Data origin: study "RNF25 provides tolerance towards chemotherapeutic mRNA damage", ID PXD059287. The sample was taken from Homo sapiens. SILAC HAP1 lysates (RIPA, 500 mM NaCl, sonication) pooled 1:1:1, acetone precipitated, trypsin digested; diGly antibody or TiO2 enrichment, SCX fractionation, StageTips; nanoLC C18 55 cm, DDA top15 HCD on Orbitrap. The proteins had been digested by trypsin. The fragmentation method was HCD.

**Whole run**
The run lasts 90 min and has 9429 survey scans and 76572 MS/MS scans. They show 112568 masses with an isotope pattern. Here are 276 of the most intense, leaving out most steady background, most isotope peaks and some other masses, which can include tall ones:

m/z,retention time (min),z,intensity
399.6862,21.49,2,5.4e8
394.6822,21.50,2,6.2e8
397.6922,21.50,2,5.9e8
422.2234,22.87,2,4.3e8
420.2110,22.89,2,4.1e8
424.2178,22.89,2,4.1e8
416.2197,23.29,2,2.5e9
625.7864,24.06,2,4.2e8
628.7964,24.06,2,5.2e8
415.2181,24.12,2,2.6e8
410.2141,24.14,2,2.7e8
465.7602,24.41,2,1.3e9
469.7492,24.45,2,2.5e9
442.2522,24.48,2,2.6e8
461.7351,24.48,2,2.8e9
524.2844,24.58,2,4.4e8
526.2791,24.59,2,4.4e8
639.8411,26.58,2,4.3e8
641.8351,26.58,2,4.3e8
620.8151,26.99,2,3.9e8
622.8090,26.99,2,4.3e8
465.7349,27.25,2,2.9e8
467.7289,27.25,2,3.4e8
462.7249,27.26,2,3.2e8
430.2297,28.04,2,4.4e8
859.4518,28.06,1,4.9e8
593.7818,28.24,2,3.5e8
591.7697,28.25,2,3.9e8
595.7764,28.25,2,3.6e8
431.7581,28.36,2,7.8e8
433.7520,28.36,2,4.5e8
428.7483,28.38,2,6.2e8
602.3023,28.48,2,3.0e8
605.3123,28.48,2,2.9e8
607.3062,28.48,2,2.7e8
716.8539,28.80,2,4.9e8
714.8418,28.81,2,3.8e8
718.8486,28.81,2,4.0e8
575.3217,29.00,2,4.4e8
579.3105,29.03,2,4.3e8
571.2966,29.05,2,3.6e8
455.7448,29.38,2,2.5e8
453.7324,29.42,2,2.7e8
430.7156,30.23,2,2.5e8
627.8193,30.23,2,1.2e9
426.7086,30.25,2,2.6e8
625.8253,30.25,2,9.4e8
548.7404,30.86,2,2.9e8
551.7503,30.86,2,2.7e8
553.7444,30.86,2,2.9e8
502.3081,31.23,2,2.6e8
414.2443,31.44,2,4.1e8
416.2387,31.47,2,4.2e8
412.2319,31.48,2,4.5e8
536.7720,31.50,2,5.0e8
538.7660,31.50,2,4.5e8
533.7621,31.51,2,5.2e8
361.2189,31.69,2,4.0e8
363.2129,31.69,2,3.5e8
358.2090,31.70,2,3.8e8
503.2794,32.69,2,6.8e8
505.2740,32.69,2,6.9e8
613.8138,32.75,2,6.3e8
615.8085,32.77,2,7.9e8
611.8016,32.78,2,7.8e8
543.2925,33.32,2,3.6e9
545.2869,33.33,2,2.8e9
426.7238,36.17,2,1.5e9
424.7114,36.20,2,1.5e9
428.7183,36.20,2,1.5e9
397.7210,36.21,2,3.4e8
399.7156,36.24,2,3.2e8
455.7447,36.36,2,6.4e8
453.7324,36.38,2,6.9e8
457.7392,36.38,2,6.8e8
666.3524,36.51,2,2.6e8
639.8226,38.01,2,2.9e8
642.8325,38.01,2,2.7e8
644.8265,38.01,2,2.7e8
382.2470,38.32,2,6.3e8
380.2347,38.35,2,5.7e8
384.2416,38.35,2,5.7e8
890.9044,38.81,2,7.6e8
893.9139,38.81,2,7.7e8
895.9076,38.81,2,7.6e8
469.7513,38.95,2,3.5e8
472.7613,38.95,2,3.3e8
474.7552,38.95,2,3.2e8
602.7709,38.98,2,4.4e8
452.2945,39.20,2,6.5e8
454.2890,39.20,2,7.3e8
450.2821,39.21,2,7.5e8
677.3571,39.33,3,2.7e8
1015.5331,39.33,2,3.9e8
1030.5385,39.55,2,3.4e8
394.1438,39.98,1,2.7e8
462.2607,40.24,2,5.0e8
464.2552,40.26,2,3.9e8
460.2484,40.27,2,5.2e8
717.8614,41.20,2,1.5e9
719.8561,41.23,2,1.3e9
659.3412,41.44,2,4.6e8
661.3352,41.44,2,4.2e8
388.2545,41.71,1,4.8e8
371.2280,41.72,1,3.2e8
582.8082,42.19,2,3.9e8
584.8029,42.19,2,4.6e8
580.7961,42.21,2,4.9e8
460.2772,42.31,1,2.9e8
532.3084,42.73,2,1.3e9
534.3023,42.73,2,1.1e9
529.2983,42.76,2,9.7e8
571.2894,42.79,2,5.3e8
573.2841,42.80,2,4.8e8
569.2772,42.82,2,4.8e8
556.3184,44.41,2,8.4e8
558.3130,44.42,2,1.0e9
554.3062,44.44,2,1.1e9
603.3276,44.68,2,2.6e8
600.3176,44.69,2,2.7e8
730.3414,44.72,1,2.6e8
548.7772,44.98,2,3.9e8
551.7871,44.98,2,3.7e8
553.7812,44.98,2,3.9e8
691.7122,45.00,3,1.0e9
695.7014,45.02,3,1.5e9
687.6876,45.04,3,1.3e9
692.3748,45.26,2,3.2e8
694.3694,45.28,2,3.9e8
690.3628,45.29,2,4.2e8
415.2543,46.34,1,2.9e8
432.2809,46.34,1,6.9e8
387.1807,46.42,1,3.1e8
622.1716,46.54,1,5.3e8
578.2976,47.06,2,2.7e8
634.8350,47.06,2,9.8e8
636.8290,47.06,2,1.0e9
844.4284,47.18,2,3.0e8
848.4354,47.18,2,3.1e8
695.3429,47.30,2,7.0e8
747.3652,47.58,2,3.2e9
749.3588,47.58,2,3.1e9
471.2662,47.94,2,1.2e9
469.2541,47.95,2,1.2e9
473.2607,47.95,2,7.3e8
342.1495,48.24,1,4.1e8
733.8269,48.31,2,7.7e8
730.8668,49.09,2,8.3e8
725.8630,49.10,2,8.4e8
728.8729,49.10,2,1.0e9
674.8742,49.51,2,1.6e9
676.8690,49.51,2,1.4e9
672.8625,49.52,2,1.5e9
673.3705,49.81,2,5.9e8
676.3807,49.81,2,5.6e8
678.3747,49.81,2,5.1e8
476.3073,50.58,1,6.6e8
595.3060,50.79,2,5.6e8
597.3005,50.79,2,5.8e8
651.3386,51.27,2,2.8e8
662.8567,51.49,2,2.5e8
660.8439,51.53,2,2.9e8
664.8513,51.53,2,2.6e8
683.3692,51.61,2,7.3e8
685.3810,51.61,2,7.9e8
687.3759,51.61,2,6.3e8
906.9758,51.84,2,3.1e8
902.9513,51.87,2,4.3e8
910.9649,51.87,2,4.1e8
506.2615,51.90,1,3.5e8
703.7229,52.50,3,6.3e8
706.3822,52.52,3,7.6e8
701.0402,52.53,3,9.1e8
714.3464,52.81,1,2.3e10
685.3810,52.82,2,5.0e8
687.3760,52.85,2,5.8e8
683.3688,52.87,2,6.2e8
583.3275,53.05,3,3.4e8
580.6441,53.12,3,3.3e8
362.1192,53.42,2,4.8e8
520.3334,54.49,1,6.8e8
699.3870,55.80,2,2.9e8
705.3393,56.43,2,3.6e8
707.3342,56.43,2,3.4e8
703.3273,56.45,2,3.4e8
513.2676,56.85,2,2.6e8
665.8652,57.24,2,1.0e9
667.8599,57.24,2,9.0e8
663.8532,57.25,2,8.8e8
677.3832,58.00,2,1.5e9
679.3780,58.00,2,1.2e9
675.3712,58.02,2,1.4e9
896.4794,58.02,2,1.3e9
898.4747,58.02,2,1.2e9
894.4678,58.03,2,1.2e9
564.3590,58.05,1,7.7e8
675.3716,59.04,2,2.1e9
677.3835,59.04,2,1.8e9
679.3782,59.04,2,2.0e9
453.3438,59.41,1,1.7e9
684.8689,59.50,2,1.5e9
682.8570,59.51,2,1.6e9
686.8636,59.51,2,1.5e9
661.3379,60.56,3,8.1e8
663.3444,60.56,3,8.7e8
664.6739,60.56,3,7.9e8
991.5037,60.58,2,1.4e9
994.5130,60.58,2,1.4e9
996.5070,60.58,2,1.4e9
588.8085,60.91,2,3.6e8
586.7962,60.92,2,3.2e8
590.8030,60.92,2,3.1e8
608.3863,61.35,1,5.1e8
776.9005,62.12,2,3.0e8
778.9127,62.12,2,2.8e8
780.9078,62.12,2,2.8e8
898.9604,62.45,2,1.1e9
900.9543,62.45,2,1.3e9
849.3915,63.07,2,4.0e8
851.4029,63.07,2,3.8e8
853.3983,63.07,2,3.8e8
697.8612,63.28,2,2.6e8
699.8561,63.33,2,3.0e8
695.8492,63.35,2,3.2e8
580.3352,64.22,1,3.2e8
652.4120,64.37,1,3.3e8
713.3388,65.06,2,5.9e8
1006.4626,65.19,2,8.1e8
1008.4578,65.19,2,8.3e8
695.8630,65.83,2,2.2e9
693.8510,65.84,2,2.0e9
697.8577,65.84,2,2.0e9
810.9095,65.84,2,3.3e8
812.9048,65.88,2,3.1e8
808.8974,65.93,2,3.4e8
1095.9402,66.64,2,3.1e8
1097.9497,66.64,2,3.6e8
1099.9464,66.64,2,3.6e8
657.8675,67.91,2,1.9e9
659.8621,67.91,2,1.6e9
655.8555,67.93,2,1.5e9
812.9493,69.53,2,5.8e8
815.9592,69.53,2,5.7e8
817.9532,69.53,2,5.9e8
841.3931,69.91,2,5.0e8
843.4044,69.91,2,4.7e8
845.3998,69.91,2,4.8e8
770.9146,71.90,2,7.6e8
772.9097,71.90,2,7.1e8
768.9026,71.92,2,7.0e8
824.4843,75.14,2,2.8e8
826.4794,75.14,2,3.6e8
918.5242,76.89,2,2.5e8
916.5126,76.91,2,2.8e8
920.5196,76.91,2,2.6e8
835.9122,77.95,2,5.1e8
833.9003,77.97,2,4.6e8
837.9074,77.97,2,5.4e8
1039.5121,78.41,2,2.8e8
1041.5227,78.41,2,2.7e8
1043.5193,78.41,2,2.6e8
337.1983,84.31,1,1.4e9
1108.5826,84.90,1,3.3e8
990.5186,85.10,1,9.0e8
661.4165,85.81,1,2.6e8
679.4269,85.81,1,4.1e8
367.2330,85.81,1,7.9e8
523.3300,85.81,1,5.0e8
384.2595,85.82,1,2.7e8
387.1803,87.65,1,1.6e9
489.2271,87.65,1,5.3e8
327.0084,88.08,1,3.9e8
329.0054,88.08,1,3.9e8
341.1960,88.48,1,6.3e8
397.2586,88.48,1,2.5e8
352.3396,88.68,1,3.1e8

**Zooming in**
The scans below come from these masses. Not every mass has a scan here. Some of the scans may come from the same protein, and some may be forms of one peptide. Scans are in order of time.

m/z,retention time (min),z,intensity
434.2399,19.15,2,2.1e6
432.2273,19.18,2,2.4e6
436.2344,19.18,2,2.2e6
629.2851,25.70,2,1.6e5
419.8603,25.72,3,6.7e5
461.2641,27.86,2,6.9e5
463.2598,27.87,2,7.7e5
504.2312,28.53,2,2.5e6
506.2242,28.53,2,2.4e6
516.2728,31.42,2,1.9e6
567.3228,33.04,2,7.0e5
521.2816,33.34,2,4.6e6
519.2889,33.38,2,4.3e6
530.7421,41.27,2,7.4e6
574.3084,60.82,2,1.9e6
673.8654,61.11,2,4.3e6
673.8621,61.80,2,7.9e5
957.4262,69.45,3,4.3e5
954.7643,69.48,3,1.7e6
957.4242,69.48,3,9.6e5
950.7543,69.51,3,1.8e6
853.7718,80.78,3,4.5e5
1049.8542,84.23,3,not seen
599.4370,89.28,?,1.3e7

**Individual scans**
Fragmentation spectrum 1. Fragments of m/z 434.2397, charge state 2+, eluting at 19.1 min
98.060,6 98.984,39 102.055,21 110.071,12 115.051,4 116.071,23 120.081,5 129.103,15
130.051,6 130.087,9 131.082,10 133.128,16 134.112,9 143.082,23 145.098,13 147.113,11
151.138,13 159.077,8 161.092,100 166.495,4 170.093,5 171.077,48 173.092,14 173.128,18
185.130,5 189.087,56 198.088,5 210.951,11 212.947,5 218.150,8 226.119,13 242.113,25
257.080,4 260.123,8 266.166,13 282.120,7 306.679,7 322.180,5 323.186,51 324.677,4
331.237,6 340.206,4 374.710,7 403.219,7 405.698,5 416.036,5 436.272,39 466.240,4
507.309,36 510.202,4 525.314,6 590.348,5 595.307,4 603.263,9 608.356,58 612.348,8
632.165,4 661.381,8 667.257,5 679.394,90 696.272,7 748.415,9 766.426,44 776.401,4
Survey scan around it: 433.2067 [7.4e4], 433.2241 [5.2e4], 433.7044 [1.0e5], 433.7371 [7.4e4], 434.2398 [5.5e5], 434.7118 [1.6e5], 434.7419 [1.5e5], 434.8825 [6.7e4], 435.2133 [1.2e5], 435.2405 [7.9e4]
Proposed sequence: TSATALGDK[Label:2H(4)]
How sure: 99%
Alternatives: none
From: Elongin-A (ELOA, Q14241)
Identified fragments: 161.09 (a2); 679.39 (y7); 608.36 (y6); 189.09 (b2); 323.19 (y3); 171.08 (b2-H2O); 766.43 (y8); 436.27 (y4); 507.31 (y5); 242.11 (b3-H2O); 133.13 (y1-H2O); 173.09 (int AT); 145.10 (int AT-CO); 151.14 (y1); 266.17 (y2); 131.08 (int SA-CO); 748.42 (y8-H2O); 134.11 (y1-NH3); 159.08 (int SA); 260.12 (b3); 661.38 (y7-H2O); 374.71 (y8-H2O^2); 185.13 (int AL); 590.35 (y6-H2O)

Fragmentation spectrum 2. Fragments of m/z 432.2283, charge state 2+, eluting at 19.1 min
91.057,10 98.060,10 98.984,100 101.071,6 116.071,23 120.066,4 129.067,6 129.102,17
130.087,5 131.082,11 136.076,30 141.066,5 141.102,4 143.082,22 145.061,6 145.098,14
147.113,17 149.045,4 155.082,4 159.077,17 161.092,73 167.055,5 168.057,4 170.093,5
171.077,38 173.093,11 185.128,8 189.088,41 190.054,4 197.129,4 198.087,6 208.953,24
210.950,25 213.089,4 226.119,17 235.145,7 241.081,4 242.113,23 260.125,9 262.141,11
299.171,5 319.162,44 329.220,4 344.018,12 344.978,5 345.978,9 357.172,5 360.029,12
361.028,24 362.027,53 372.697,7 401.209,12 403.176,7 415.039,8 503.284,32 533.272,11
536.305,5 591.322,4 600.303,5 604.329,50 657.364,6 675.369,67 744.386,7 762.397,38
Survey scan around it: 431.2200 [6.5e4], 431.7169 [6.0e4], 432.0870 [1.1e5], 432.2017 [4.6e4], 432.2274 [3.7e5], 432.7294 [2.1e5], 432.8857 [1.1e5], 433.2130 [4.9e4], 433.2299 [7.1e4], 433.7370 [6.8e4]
Compared with scan 1, the neutral mass is about 4.02 Da lighter. Recurring here: that scan's b2 and b3. Moved by the same mass: scan 1's y1 to 147.11, y2 to 262.14, y3 to 319.16, y5 to 503.28, y6 to 604.33.
Proposed sequence: TSATALGDK
How sure: 99%
Alternatives: none
From: Elongin-A (ELOA, Q14241)
Identified fragments: 161.09 (a2); 675.37 (y7); 604.33 (y6); 319.16 (y3); 189.09 (b2); 762.40 (y8); 171.08 (b2-H2O); 503.28 (y5); 242.11 (b3-H2O); 147.11 (y1); 129.10 (y1-H2O); 159.08 (int SA); 145.10 (int AT-CO); 262.14 (y2); 131.08 (int SA-CO); 173.09 (int AT); 260.13 (b3); 185.13 (int AL); 744.39 (y8-H2O); 372.70 (y8-H2O^2); 657.36 (y7-H2O); 130.09 (y1-NH3); 141.07 (int SA-H2O); 155.08 (int AT-H2O)

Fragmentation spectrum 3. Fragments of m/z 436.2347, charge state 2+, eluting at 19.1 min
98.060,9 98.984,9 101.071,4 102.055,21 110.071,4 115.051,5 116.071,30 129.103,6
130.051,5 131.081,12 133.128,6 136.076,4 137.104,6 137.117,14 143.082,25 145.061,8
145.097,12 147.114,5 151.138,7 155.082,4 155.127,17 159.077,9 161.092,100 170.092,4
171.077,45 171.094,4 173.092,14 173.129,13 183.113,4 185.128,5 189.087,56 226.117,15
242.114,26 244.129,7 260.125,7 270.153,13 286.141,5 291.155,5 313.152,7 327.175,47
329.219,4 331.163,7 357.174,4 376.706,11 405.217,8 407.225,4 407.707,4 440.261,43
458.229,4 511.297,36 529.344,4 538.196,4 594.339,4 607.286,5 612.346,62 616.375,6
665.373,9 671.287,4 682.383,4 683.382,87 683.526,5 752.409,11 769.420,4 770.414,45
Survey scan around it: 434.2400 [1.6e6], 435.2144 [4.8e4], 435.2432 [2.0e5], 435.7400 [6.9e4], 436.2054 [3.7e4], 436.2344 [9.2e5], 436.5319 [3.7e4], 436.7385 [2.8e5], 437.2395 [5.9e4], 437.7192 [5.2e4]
Relative to scan 2, this peptide measures about 8.01 Da heavier. The peaks in common include scan 2's b2 and b3. Moved by the same mass: scan 2's y1 to 155.13, y2 to 270.15, y3 to 327.18, y5 to 511.30, y6 to 612.35.
Proposed sequence: TSATALGDK[Label:13C(6)15N(2)]
How sure: 99%
Alternatives: none
From: Elongin-A (ELOA, Q14241)
Identified fragments: 161.09 (a2); 683.38 (y7); 612.35 (y6); 189.09 (b2); 327.18 (y3); 171.08 (b2-H2O); 770.41 (y8); 440.26 (y4); 511.30 (y5); 242.11 (b3-H2O); 155.13 (y1); 226.12 (int ATA-H2O); 137.12 (y1-H2O); 173.09 (int AT); 270.15 (y2); 131.08 (int SA-CO); 145.10 (int AT-CO); 752.41 (y8-H2O); 376.71 (y8-H2O^2); 665.37 (y7-H2O); 159.08 (int SA); 331.16 (int SATA); 260.13 (b3); 244.13 (int ATA); 185.13 (int AL); 286.14 (int LGD); 155.08 (int AT-H2O); 357.17 (int ALGD); 594.34 (y6-H2O)

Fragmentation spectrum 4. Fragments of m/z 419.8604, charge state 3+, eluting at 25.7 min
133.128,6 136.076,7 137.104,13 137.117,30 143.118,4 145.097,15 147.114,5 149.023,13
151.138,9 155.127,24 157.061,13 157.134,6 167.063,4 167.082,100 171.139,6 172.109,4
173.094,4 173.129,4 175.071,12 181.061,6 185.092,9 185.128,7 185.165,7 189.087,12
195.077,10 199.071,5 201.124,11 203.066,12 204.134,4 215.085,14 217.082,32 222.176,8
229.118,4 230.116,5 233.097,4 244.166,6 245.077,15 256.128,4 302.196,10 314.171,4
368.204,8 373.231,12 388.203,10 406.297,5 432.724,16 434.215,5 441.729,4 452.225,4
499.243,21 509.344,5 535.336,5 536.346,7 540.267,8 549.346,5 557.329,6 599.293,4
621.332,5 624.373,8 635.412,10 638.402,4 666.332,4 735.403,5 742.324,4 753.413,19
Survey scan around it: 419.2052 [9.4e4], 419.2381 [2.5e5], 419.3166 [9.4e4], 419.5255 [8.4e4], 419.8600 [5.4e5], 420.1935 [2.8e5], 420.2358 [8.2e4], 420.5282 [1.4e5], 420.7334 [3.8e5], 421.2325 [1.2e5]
Proposed sequence: EMDEEDK[Label:13C(6)15N(2)]AFK[Label:13C(6)15N(2)]
How sure: 99%
Alternatives: none
From: Translation machinery-associated protein 7 (TMA7, Q9Y2S6)
Identified fragments: 137.12 (y1-H2O); 155.13 (y1); 499.24 (y8^2); 753.41 (y6); 432.72 (y7-H2O^2); 373.23 (y3); 302.20 (y2); 368.20 (y6-H2O^2); 624.37 (y5); 509.34 (y4); 735.40 (y6-H2O); 233.10 (a2); 441.73 (y7^2); 452.23 (int EDK[Label:13C(6)15N(2)]A)

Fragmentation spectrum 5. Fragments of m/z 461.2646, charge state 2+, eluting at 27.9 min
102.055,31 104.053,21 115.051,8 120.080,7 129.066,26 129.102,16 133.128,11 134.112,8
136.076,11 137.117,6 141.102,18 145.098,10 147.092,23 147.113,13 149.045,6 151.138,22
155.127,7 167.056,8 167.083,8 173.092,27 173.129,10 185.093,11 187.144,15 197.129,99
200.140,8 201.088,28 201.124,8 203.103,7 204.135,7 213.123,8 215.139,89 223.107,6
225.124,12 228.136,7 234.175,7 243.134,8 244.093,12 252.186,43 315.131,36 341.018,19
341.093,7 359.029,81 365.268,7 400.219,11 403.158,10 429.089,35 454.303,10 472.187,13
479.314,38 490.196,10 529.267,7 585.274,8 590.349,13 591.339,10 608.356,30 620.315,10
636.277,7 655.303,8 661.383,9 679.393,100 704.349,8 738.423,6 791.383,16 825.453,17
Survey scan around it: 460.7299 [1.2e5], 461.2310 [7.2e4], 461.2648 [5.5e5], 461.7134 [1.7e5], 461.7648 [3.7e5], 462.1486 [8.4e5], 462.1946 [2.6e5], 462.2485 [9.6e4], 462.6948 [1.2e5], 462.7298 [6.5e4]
Proposed sequence: EIAENITK[Label:2H(4)]
How sure: 99%
Alternatives: none
From: Arginine--tRNA ligase, cytoplasmic (RARS1, P54136)
Identified fragments: 679.39 (y6); 215.14 (a2); 252.19 (y2); 479.31 (y4); 315.13 (int AEN); 102.06 (a1); 608.36 (y5); 151.14 (y1); 590.35 (y5-H2O); 225.12 (b2-H2O); 133.13 (y1-H2O); 661.38 (y6-H2O); 134.11 (y1-NH3); 243.13 (b2); 234.18 (y2-H2O); 365.27 (y3)

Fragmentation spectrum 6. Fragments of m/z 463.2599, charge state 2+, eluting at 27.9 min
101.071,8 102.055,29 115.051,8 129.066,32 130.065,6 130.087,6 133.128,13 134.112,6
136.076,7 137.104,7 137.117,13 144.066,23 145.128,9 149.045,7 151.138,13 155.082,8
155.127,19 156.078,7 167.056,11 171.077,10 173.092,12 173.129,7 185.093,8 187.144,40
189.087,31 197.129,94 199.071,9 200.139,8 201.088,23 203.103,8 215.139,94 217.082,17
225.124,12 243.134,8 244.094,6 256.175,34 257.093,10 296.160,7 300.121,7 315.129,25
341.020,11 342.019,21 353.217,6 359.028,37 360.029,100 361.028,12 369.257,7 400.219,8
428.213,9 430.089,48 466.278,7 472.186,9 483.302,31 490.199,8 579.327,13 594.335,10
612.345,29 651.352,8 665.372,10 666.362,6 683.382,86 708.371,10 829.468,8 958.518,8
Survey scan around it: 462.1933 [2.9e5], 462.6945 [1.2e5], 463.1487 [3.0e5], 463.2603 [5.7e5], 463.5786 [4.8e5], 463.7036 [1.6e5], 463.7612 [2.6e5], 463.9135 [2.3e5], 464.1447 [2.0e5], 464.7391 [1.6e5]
Relative to scan 5, the neutral mass is about 3.99 Da heavier. Shared peaks include that scan's b2. Shifted by that mass: that scan's y1 to 155.13, y2 to 256.18, y3 to 369.26, y4 to 483.30, y5 to 612.35.
Proposed sequence: EIAENITK[Label:13C(6)15N(2)]
How sure: 99%
Alternatives: none
From: Arginine--tRNA ligase, cytoplasmic (RARS1, P54136)
Identified fragments: 215.14 (a2); 683.38 (y6); 256.18 (y2); 483.30 (y4); 102.06 (a1); 612.35 (y5); 315.13 (int AEN); 155.13 (y1); 137.12 (y1-H2O); 225.12 (b2-H2O); 594.34 (y5-H2O); 665.37 (y6-H2O); 428.21 (int IAEN); 243.13 (b2); 369.26 (y3); 296.16 (b3-H2O); 466.28 (y4-NH3); 666.36 (y6-NH3)

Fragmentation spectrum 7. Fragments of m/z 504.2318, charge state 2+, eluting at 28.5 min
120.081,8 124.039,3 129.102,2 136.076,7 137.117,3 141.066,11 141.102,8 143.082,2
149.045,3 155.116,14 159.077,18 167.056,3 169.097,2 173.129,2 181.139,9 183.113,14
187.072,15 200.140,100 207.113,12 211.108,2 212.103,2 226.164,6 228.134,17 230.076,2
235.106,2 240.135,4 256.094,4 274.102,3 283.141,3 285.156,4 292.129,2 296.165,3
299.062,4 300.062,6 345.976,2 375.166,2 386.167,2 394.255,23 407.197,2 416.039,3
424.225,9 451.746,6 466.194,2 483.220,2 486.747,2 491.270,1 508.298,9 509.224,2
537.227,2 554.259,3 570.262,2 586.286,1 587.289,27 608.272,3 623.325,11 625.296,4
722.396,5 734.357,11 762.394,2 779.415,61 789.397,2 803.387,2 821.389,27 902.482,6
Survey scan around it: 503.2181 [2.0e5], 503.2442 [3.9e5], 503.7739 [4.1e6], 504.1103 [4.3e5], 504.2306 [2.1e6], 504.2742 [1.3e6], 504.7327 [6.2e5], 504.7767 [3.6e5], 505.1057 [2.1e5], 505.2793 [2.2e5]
Proposed sequence: GESFYQDR[Label:13C(6)]
How sure: 99%
Alternatives: none
From: Arginine--tRNA ligase, cytoplasmic (RARS1, P54136)
Identified fragments: 587.29 (y4); 821.39 (y6); 159.08 (a2); 187.07 (b2); 734.36 (y5); 181.14 (y1); 424.23 (y3); 120.08 (imm F); 136.08 (imm Y); 256.09 (b3-H2O); 274.10 (b3); 296.17 (y2); 407.20 (y3-NH3); 570.26 (y4-NH3)

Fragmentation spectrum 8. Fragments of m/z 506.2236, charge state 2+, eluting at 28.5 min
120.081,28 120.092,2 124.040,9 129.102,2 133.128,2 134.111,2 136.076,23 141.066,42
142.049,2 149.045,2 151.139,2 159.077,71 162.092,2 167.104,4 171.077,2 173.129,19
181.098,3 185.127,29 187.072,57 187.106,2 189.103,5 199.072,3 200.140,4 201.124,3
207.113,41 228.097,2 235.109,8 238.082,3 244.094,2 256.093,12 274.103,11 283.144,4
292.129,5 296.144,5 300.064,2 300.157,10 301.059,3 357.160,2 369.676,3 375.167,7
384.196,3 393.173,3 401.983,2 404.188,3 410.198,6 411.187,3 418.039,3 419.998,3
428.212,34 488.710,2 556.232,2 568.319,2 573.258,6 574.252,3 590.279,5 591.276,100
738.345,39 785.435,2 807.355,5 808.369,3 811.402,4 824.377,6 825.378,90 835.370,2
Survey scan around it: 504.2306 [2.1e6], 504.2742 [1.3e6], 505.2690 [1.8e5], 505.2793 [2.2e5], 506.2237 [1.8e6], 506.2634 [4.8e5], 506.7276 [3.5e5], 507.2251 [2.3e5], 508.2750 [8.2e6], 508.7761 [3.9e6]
Against scan 7, the neutral mass is about 3.98 Da heavier. The peaks in common include that scan's b2 and b3. Shifted by that mass: scan 7's y1 to 185.13, y2 to 300.16, y3 to 428.21, y4 to 591.28, y5 to 738.35.
Proposed sequence: GESFYQDR[Label:13C(6)15N(4)]
How sure: 99%
Alternatives: none
From: Arginine--tRNA ligase, cytoplasmic (RARS1, P54136)
Identified fragments: 591.28 (y4); 825.38 (y6); 159.08 (a2); 187.07 (b2); 207.11 (int SF-CO); 738.35 (y5); 428.21 (y3); 185.13 (y1); 120.08 (imm F); 136.08 (imm Y); 256.09 (b3-H2O); 274.10 (b3); 300.16 (y2); 235.11 (int SF); 410.20 (y3-H2O); 292.13 (int YQ); 296.14 (y4^2); 411.19 (y3-NH3); 574.25 (y4-NH3); 369.68 (y5^2); 404.19 (y6-H2O^2); 244.09 (int QD)

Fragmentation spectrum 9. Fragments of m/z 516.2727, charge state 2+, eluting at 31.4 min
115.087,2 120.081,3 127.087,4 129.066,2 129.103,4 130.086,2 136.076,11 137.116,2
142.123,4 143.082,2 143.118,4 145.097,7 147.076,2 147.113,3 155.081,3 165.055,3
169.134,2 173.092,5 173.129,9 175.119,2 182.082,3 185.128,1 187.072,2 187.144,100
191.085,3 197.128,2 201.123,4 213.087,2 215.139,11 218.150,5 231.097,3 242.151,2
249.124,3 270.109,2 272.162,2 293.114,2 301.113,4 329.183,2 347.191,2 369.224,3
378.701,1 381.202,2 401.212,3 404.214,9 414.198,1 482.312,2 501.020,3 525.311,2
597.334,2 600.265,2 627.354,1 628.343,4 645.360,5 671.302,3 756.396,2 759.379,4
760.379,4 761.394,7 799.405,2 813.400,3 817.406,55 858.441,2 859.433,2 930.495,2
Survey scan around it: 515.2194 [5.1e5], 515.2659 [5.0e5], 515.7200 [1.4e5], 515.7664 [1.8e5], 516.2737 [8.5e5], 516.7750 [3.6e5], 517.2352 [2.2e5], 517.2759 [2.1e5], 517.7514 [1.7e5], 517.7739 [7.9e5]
Proposed sequence: TIGDQLGEAK
How sure: 99%
Alternatives: none
From: G-protein-signaling modulator 2 (GPSM2, P81274)
Identified fragments: 187.14 (a2); 817.41 (y8); 215.14 (b2); 404.21 (y4); 218.15 (y2); 645.36 (y6); 301.11 (int GDQ); 760.38 (y7); 129.10 (y1-H2O); 201.12 (y2-NH3); 628.34 (b6); 147.11 (y1); 347.19 (y3); 272.16 (b3); 799.41 (y8-H2O); 242.15 (int QL); 329.18 (y3-H2O); 197.13 (b2-H2O); 930.50 (y9); 187.07 (int GE); 130.09 (y1-NH3); 414.20 (int IGDQ); 627.35 (y6-H2O)

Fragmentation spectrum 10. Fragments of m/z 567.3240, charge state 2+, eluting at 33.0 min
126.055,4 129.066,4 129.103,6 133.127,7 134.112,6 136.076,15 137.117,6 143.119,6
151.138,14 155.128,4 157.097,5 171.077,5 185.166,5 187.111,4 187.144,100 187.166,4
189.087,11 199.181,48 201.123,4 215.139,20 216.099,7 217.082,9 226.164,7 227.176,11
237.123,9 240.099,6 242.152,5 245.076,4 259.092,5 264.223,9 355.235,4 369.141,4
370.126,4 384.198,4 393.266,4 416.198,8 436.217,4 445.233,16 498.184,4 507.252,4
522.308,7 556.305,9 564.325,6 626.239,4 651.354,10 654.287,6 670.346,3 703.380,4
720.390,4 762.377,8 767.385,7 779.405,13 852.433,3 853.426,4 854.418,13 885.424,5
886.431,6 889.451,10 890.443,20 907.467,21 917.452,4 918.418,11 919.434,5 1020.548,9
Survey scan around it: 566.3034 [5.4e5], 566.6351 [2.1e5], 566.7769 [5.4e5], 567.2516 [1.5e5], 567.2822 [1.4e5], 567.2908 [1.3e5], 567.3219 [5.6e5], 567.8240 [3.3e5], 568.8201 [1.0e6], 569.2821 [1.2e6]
Proposed sequence: LLQQEEEIK[Label:2H(4)]
How sure: 99%
Alternatives: none
From: Arginine--tRNA ligase, cytoplasmic (RARS1, P54136)
Identified fragments: 199.18 (a2); 907.47 (y7); 890.44 (y7-NH3); 445.23 (y7-H2O^2); 151.14 (y1); 779.41 (y6); 227.18 (b2); 889.45 (y7-H2O); 651.35 (y5); 264.22 (y2); 1020.55 (y8); 762.38 (y6-NH3); 522.31 (y4); 133.13 (y1-H2O); 134.11 (y1-NH3); 393.27 (y3); 355.24 (b3)

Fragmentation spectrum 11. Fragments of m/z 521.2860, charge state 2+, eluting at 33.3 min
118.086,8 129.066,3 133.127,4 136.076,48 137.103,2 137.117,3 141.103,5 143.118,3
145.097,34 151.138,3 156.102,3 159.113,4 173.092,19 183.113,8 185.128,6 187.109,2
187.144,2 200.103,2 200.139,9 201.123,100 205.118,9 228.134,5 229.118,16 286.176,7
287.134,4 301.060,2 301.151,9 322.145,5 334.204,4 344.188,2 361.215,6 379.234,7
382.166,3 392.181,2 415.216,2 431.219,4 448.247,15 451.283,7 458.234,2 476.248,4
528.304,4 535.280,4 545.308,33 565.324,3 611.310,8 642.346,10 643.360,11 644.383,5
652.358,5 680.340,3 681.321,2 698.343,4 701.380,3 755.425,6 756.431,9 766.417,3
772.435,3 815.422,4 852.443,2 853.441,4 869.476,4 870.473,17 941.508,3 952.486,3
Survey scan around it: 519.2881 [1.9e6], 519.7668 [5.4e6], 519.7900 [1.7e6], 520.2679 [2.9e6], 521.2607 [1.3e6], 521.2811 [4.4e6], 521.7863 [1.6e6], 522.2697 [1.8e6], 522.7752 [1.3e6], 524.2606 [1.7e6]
Proposed sequence: TANLNLETR[Label:13C(6)15N(4)]
How sure: 99%
Alternatives: none
From: Cleavage and polyadenylation specificity factor subunit 3 (CPSF3, Q9UKF6)
Identified fragments: 145.10 (a2); 173.09 (b2); 642.35 (y5); 286.18 (y2); 185.13 (y1); 755.43 (y6); 287.13 (b3); 869.48 (y7); 528.30 (y4); 852.44 (y7-NH3); 415.22 (y3)

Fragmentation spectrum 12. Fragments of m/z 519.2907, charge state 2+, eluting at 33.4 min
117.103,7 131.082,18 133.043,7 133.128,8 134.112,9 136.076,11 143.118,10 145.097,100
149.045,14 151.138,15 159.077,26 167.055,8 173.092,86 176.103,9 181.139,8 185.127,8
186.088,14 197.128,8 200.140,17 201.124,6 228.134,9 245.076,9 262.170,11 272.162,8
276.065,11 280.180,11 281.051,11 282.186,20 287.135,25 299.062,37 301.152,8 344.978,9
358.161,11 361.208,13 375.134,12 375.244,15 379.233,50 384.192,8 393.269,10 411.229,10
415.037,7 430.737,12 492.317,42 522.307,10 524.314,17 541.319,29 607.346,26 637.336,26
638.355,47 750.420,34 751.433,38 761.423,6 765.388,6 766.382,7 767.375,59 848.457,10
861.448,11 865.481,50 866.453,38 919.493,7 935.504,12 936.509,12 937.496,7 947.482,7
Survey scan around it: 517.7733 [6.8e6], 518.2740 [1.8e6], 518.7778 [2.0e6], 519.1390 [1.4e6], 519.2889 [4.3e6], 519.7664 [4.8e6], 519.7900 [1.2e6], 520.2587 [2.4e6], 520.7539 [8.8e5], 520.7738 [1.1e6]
Compared with scan 11, the neutral mass is about 3.99 Da lighter. Recurring here: scan 11's b2 and b3. Shifted by that mass: that scan's y1 to 181.14, y2 to 282.19, y3 to 411.23, y4 to 524.31, y5 to 638.36.
Proposed sequence: TANLNLETR[Label:13C(6)]
How sure: 99%
Alternatives: none
From: Cleavage and polyadenylation specificity factor subunit 3 (CPSF3, Q9UKF6)
Identified fragments: 145.10 (a2); 173.09 (b2); 865.48 (y7); 638.36 (y5); 751.43 (y6); 287.14 (b3); 282.19 (y2); 524.31 (y4); 936.51 (y8); 848.46 (y7-NH3); 411.23 (y3); 181.14 (y1); 919.49 (y8-NH3)

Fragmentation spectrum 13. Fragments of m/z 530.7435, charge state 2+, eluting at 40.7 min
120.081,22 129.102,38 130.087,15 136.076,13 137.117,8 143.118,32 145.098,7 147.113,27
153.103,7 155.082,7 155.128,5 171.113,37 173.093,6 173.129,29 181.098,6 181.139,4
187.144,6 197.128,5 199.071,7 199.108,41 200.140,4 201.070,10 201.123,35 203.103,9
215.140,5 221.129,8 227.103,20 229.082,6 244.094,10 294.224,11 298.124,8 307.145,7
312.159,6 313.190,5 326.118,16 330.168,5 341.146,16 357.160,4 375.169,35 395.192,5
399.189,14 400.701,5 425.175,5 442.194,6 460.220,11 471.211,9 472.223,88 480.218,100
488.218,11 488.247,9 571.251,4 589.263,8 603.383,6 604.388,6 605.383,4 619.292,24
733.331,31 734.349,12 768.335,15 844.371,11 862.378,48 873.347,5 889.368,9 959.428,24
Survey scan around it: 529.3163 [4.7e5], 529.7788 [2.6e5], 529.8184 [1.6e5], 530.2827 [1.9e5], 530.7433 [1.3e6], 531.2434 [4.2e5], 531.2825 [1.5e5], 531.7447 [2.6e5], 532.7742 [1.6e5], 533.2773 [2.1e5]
Proposed sequence: TPENFPC[+125.0477]K
How sure: 90%
Alternatives: none
From: Plasminogen (PLG, P00747)
Identified fragments: 480.22 (y7^2); 472.22 (y3); 862.38 (y6); 199.11 (b2); 129.10 (y1-H2O); 171.11 (a2); 375.17 (y2); 733.33 (y5); 147.11 (y1); 619.29 (y4); 959.43 (y7); 120.08 (imm F); 227.10 (int PE); 326.12 (int PC[+125.0477]); 341.15 (int PEN); 130.09 (y1-NH3); 844.37 (y6-H2O); 488.22 (int PENF); 244.09 (int EN); 471.21 (y7-H2O^2); 589.26 (b5); 298.12 (int PC[+125.0477]-CO); 442.19 (b4); 181.10 (b2-H2O); 571.25 (b5-H2O); 357.16 (y2-H2O)

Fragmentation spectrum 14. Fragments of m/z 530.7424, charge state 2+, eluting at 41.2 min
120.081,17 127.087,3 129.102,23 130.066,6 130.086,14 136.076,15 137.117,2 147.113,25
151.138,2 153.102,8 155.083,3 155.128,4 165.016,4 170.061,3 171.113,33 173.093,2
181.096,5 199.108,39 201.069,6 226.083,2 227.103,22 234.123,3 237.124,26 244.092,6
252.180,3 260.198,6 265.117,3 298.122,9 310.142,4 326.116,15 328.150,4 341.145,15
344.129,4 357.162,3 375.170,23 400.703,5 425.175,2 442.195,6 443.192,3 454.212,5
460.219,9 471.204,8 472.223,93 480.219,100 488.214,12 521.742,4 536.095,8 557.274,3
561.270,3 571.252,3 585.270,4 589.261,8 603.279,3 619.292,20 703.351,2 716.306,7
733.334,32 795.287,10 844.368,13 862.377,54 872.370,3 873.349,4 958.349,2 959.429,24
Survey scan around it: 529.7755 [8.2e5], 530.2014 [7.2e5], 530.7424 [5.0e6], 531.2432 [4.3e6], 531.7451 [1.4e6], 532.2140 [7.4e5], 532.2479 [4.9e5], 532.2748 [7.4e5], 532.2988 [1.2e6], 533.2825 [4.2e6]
Same precursor as scan 13 and at about the same time. Recurring here: scan 13's y1, y2, y3, y4, y5, y6, y7 and y7^2.
Proposed sequence: TPENFPC[+125.0477]K
How sure: 90%
Alternatives: none
From: Plasminogen (PLG, P00747)
Identified fragments: 480.22 (y7^2); 472.22 (y3); 862.38 (y6); 199.11 (b2); 171.11 (a2); 733.33 (y5); 147.11 (y1); 959.43 (y7); 129.10 (y1-H2O); 375.17 (y2); 227.10 (int PE); 619.29 (y4); 120.08 (imm F); 341.15 (int PEN); 326.12 (int PC[+125.0477]); 130.09 (y1-NH3); 844.37 (y6-H2O); 488.21 (int PENF); 298.12 (int PC[+125.0477]-CO); 589.26 (b5); 716.31 (y5-NH3); 442.20 (b4); 244.09 (int EN); 181.10 (b2-H2O); 454.21 (y3-H2O); 585.27 (int PENFP); 310.14 (b3-H2O); 328.15 (b3); 521.74 (prec-H2O^2); 571.25 (b5-H2O); 357.16 (y2-H2O); 561.27 (a5); 226.08 (int EN-H2O)

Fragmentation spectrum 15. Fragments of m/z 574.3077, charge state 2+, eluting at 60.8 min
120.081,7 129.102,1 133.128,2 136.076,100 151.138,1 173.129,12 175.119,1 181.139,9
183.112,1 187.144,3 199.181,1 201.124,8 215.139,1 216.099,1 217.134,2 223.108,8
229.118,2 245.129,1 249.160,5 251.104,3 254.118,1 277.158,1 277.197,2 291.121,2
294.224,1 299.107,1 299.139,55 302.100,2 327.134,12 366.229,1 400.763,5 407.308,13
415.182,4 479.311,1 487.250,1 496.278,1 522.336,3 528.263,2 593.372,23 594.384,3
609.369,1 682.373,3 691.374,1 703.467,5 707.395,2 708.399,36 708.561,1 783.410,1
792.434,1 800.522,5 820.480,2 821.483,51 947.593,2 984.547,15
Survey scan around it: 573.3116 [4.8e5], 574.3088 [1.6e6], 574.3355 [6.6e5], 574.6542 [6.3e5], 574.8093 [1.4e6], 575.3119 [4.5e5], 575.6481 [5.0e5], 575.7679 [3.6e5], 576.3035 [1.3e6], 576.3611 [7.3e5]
Proposed sequence: YYIDADLLR[Label:13C(6)]
How sure: 99%
Alternatives: none
From: Nucleoporin p54 (NUP54, Q7Z3B4)
Identified fragments: 136.08 (imm Y); 299.14 (a2); 821.48 (y7); 708.40 (y6); 593.37 (y5); 984.55 (y8); 407.31 (y3); 327.13 (b2); 181.14 (y1); 201.12 (int ID-CO); 415.18 (int IDAD); 522.34 (y4); 229.12 (int ID); 277.20 (y2-NH3); 302.10 (int DAD); 691.37 (y6-NH3); 294.22 (y2)

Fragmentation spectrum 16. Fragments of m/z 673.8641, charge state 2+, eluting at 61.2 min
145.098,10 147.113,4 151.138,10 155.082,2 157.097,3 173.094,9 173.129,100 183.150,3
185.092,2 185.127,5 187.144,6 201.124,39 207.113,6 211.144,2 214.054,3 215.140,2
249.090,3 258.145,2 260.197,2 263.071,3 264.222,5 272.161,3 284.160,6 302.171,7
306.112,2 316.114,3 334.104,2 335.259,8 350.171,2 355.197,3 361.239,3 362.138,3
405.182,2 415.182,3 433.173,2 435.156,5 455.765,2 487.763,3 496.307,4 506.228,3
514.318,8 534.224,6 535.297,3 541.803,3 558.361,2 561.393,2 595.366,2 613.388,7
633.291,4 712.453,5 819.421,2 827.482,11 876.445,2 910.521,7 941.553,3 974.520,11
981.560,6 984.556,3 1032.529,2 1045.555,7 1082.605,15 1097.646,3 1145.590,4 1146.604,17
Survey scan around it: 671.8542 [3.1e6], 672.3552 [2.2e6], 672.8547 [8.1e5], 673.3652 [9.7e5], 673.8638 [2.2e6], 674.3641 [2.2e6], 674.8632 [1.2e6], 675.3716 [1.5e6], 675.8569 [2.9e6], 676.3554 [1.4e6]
Proposed sequence: AYQC[+125.0477]VVLLQGK
How sure: 55%
Alternatives: none
From: Arginine--tRNA ligase, cytoplasmic (RARS1, P54136), if the peptide is right
Identified fragments: 207.11 (a2); 147.11 (y1); 984.56 (y8); 558.36 (y5)

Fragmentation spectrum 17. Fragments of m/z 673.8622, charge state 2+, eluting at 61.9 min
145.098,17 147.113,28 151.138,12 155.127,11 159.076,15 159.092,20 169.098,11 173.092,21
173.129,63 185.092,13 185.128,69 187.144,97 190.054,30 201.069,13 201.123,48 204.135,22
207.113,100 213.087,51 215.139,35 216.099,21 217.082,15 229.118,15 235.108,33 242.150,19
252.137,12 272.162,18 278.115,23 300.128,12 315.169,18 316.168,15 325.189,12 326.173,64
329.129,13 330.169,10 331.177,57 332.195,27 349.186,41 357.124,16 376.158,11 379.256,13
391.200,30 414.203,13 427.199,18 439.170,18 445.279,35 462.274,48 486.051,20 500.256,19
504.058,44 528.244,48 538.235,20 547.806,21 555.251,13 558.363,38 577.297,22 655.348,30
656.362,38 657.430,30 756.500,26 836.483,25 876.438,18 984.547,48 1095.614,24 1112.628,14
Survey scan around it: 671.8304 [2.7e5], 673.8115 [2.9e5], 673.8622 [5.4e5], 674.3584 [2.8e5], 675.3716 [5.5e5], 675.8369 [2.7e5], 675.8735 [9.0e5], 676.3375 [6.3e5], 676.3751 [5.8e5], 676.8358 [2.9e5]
Proposed sequence: AYQC[+125.0477]VVLLQGK
How sure: 90%
Alternatives: none
From: Arginine--tRNA ligase, cytoplasmic (RARS1, P54136)
Identified fragments: 207.11 (a2); 558.36 (y5); 445.28 (y4); 235.11 (b2); 657.43 (y6); 147.11 (y1); 332.20 (y3); 756.50 (y7); 204.14 (y2); 315.17 (y3-NH3); 427.20 (int C[+125.0477]VV)

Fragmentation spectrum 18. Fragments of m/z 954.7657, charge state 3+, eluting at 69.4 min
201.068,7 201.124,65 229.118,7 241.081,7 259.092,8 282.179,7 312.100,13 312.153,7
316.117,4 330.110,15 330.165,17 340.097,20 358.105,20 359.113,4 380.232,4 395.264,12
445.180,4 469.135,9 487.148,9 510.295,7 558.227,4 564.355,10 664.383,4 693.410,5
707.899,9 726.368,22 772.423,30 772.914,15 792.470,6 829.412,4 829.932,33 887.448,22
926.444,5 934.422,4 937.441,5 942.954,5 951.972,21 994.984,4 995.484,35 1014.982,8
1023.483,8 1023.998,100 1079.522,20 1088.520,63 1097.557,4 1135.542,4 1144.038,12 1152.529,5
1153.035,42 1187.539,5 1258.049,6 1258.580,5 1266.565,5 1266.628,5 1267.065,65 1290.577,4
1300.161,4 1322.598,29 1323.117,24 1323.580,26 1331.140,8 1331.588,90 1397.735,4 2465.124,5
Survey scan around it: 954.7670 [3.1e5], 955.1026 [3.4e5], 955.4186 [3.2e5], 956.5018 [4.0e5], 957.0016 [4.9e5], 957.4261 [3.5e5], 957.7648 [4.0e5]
Proposed sequence: TVEC[+125.0477]EEGSEDDESLR[+6.0201]EMVELAAQR[+6.0201]
How sure: 90%
Alternatives: none
From: Cleavage and polyadenylation specificity factor subunit 3 (CPSF3, Q9UKF6)
Identified fragments: 1024.00 (y18^2); 1331.59 (y22^2); 201.12 (b2); 1267.07 (y21^2); 1088.52 (y19^2); 1153.04 (y20^2); 995.48 (y17^2); 829.93 (y14^2); 772.42 (y13^2); 1322.60 (y22-H2O^2); 887.45 (y15^2); 951.97 (y16^2); 358.11 (int EC[+125.0477]); 1079.52 (y19-H2O^2); 340.10 (int EC[+125.0477]-H2O); 330.17 (b3); 330.11 (int EC[+125.0477]-CO); 1144.04 (y20-H2O^2); 564.36 (y5); 487.15 (int EC[+125.0477]E); 707.90 (y12^2); 259.09 (int EE); 1014.98 (y18-H2O^2); 312.15 (b3-H2O); 241.08 (int EE-H2O); 229.12 (int VE); 792.47 (y7); 1258.05 (y21-H2O^2); 693.41 (y6); 942.95 (y16-H2O^2); 664.38 (y11^2); 558.23 (b4); 380.23 (y3); 316.12 (int EEG)

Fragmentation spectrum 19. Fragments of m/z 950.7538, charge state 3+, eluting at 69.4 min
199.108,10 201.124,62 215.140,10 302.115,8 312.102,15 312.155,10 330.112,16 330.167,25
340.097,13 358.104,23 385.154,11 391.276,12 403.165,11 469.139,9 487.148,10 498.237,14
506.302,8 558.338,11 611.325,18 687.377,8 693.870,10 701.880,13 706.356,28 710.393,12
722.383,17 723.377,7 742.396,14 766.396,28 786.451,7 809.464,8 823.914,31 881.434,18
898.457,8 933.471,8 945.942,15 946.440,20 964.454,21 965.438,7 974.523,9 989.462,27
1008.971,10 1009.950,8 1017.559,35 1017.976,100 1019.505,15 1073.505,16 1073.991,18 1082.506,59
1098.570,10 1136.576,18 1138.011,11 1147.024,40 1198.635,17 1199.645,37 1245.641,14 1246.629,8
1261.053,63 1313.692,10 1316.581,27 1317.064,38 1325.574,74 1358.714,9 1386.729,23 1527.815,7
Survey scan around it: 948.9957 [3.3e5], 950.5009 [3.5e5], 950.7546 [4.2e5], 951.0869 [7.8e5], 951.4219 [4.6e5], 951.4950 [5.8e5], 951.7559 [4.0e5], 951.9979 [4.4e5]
Against scan 18, the neutral mass is about 12.04 Da lighter. The peaks in common include that scan's b2 and b3. Shifted by that mass, divided by the ion's charge: that scan's y12^2 to 701.88, y13^2 to 766.40, y14^2 to 823.91, y15^2 to 881.43, y16^2 to 945.94.
Proposed sequence: TVEC[+125.0477]EEGSEDDESLREMVELAAQR
How sure: 90%
Alternatives: none
From: Cleavage and polyadenylation specificity factor subunit 3 (CPSF3, Q9UKF6)
Identified fragments: 1017.98 (y18^2); 1325.57 (y22^2); 1261.05 (y21^2); 201.12 (b2); 1082.51 (y19^2); 1147.02 (y20^2); 1317.06 (y22-NH3^2); 823.91 (y14^2); 766.40 (y13^2); 1316.58 (y22-H2O^2); 989.46 (y17^2); 330.17 (b3); 946.44 (y16^2 13C); 1073.99 (y19-NH3^2); 881.43 (y15^2); 1073.51 (y19-H2O^2); 945.94 (y16^2); 701.88 (y12^2); 1138.01 (y20-H2O^2); 558.34 (y5); 487.15 (int EC[+125.0477]E); 1008.97 (y18-H2O^2); 312.16 (b3-H2O); 469.14 (int EC[+125.0477]E-H2O); 687.38 (y6); 786.45 (y7)

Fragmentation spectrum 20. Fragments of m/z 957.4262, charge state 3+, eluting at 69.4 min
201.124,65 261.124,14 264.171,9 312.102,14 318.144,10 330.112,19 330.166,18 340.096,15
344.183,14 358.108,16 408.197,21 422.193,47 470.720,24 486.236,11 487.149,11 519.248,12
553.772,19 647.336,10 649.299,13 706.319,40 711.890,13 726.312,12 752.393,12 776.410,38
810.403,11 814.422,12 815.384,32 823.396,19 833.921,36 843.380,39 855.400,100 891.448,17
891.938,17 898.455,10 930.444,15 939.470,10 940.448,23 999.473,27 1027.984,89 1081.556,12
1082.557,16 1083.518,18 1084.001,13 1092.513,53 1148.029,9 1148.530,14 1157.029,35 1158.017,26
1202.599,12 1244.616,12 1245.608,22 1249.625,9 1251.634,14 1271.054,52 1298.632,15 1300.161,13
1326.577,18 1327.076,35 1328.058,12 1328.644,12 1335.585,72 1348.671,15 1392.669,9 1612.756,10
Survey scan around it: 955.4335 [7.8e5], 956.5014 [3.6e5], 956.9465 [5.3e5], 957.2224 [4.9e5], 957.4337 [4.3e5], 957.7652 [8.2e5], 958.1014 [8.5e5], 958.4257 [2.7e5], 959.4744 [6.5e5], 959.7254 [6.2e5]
Compared with scan 19, this peptide measures about 20.02 Da heavier. The peaks in common include that scan's b2 and b3. Shifted by that mass, divided by the ion's charge: scan 19's y12^2 to 711.89, y13^2 to 776.41, y14^2 to 833.92, y15^2 to 891.45, y17^2 to 999.47.
Proposed sequence: TVEC[+125.0477]EEGSEDDESLR[+10.0083]EMVELAAQR[+10.0083]
How sure: 90%
Alternatives: none
From: Cleavage and polyadenylation specificity factor subunit 3 (CPSF3, Q9UKF6)
Identified fragments: 1027.98 (y18^2); 1335.59 (y22^2); 201.12 (b2); 1092.51 (y19^2); 1271.05 (y21^2); 776.41 (y13^2); 833.92 (y14^2); 1157.03 (y20^2); 1327.08 (y22-NH3^2); 999.47 (y17^2); 330.11 (int EC[+125.0477]-CO); 1326.58 (y22-H2O^2); 330.17 (b3); 891.45 (y15^2); 358.11 (int EC[+125.0477]); 340.10 (int EC[+125.0477]-H2O); 1148.53 (y20-H2O^2 13C); 1084.00 (y19-NH3^2); 711.89 (y12^2); 487.15 (int EC[+125.0477]E); 1148.03 (y20-H2O^2)

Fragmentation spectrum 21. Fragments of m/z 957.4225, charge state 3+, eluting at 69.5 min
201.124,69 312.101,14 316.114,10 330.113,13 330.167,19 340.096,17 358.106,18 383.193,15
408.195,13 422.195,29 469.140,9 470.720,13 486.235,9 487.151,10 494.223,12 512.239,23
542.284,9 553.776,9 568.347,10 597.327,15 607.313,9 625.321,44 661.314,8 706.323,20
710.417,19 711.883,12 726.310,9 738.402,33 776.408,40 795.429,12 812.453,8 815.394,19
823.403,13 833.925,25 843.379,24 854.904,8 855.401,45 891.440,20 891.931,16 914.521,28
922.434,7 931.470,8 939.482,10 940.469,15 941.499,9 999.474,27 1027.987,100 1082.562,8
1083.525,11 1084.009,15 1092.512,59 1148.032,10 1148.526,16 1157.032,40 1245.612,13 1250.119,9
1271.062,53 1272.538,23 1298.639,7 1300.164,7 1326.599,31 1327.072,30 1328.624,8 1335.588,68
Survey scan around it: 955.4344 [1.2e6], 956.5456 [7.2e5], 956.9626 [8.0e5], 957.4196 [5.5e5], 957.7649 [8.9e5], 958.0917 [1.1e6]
The same precursor as scan 20 and at about the same time. Shared peaks include that scan's y14^2, y15^2, y17^2, y18^2, y19^2, y20^2, y21^2 and y22^2.
Proposed sequence: TVEC[+125.0477]EEGSEDDESLR[+10.0083]EMVELAAQR[+10.0083]
How sure: 90%
Alternatives: none
From: Cleavage and polyadenylation specificity factor subunit 3 (CPSF3, Q9UKF6)
Identified fragments: 1027.99 (y18^2); 201.12 (b2); 1335.59 (y22^2); 1092.51 (y19^2); 1271.06 (y21^2); 1157.03 (y20^2); 776.41 (y13^2); 1327.07 (y22-NH3^2); 999.47 (y17^2); 833.93 (y14^2); 891.44 (y15^2); 330.17 (b3); 358.11 (int EC[+125.0477]); 340.10 (int EC[+125.0477]-H2O); 1148.53 (y20-NH3^2); 1084.01 (y19-NH3^2); 330.11 (int EC[+125.0477]-CO); 711.88 (y12^2); 568.35 (y5); 316.11 (int EEG); 1148.03 (y20-H2O^2); 487.15 (int EC[+125.0477]E); 469.14 (int EC[+125.0477]E-H2O)

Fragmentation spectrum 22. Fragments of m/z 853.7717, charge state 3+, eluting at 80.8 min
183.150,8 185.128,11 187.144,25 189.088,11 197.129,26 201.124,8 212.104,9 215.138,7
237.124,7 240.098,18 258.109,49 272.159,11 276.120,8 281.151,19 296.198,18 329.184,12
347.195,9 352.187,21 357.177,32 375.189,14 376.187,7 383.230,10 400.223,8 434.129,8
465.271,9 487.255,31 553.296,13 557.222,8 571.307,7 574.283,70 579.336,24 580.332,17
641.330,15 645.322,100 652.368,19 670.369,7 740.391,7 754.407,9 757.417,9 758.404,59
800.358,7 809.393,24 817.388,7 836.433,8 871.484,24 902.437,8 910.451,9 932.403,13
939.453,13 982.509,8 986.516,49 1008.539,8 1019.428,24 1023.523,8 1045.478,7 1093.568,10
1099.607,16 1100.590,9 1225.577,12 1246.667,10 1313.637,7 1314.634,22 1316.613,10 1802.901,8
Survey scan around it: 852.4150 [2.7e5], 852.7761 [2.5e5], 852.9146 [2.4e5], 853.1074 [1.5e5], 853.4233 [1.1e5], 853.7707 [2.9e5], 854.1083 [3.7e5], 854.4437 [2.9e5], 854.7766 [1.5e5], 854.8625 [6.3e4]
Proposed sequence: TSSVPVVSPNTDEFLDLLASSQSR[Label:13C(6)15N(4)]
How sure: 99%
Alternatives: none
From: G-protein-signaling modulator 2 (GPSM2, P81274)
Identified fragments: 645.32 (y6); 574.28 (y5); 758.40 (y7); 258.11 (b3-H2O); 986.52 (y9); 357.18 (b4-H2O); 487.26 (y4); 197.13 (int VP); 871.48 (y8); 652.37 (b7-H2O); 296.20 (int VPV); 1099.61 (y10); 375.19 (b4); 553.30 (b6-H2O); 185.13 (y1); 189.09 (b2); 272.16 (y2); 1246.67 (y11); 383.23 (int SVPV); 757.42 (b8); 347.20 (a4); 212.10 (int PN); 1802.90 (y16); 557.22 (int PNTDE); 276.12 (b3); 400.22 (y3); 740.39 (y7-H2O); 376.19 (int FLD); 571.31 (b6); 670.37 (b7); 1313.64 (b13)

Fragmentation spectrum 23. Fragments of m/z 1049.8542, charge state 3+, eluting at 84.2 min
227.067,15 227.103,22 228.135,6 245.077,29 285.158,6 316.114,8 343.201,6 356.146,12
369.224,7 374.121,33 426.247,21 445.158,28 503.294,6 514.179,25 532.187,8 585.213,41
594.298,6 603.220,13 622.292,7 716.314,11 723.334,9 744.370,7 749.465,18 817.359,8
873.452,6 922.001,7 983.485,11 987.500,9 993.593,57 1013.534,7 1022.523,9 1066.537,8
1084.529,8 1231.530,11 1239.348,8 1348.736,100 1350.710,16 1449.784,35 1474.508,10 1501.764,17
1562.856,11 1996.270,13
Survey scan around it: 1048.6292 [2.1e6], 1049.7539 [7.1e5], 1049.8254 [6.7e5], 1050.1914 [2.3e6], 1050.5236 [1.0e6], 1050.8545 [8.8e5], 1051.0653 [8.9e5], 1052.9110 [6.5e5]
Proposed sequence: [Acetyl]-SDEASAITSYEK[GG]FLTPEEPFPLLGPPR
How sure: 99%
Alternatives: none
From: Protein FAM199X (FAM199X, Q6PEV8)
Identified fragments: 1348.74 (y12); 993.59 (y9); 585.21 (b6-H2O); 1449.78 (y13); 374.12 (b3); 245.08 (b2); 445.16 (b4); 514.18 (b5-H2O); 227.10 (int PE); 426.25 (y4); 749.47 (y7); 227.07 (b2-H2O); 603.22 (b6); 356.15 (int PEE); 1562.86 (y14); 716.31 (b7); 532.19 (b5); 316.11 (int DEA); 817.36 (b8); 369.22 (y3); 343.20 (int ASAI)

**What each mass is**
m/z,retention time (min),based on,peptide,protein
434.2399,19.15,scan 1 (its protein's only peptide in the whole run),TSATALGDK[Label:2H(4)],ELOA (rests on one peptide)
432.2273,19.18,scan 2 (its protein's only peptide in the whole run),TSATALGDK,ELOA (rests on one peptide)
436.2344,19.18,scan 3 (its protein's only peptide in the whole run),TSATALGDK[Label:13C(6)15N(2)],ELOA (rests on one peptide)
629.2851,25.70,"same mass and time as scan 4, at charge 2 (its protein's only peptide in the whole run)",EMDEEDK[Label:13C(6)15N(2)]AFK[Label:13C(6)15N(2)],TMA7 (rests on one peptide)
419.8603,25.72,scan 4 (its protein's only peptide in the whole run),EMDEEDK[Label:13C(6)15N(2)]AFK[Label:13C(6)15N(2)],TMA7 (rests on one peptide)
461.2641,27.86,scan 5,EIAENITK[Label:2H(4)],RARS1
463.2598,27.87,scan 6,EIAENITK[Label:13C(6)15N(2)],RARS1
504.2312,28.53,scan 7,GESFYQDR[Label:13C(6)],RARS1
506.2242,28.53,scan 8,GESFYQDR[Label:13C(6)15N(4)],RARS1
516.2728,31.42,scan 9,TIGDQLGEAK,GPSM2
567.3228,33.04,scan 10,LLQQEEEIK[Label:2H(4)],RARS1
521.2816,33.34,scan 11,TANLNLETR[Label:13C(6)15N(4)],CPSF3
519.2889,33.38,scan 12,TANLNLETR[Label:13C(6)],CPSF3
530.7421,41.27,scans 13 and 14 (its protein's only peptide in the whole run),TPENFPC[+125.0477]K,PLG (rests on one peptide)
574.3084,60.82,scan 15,YYIDADLLR[Label:13C(6)],NUP54
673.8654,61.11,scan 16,AYQC[+125.0477]VVLLQGK (uncertain),"RARS1, if the peptide is right"
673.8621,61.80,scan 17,AYQC[+125.0477]VVLLQGK,RARS1
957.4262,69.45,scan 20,TVEC[+125.0477]EEGSEDDESLR[+10.0083]EMVELAAQR[+10.0083],CPSF3
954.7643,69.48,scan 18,TVEC[+125.0477]EEGSEDDESLR[+6.0201]EMVELAAQR[+6.0201],CPSF3
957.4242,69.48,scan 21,TVEC[+125.0477]EEGSEDDESLR[+10.0083]EMVELAAQR[+10.0083],CPSF3
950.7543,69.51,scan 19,TVEC[+125.0477]EEGSEDDESLREMVELAAQR,CPSF3
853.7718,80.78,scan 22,TSSVPVVSPNTDEFLDLLASSQSR[Label:13C(6)15N(4)],GPSM2
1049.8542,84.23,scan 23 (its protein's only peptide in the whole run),[Acetyl]-SDEASAITSYEK[GG]FLTPEEPFPLLGPPR,FAM199X (rests on one peptide)
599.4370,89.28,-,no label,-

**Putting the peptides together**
- Scans 5, 6, 7, 8, 10 and 17: 4 peptides of Arginine--tRNA ligase, cytoplasmic (RARS1, P54136). These scans cover residues 12-20, 136-143, 290-300 and 334-341 of its 660 residues. Scan 16 may belong here too.
- Scans 9 and 22: 2 peptides of G-protein-signaling modulator 2 (GPSM2, P81274). These scans cover residues 94-103 and 534-557 of its 684 residues.
- Scans 11, 12, 18, 19, 20 and 21: 2 peptides of Cleavage and polyadenylation specificity factor subunit 3 (CPSF3, Q9UKF6). These scans cover residues 643-675 of its 684 residues.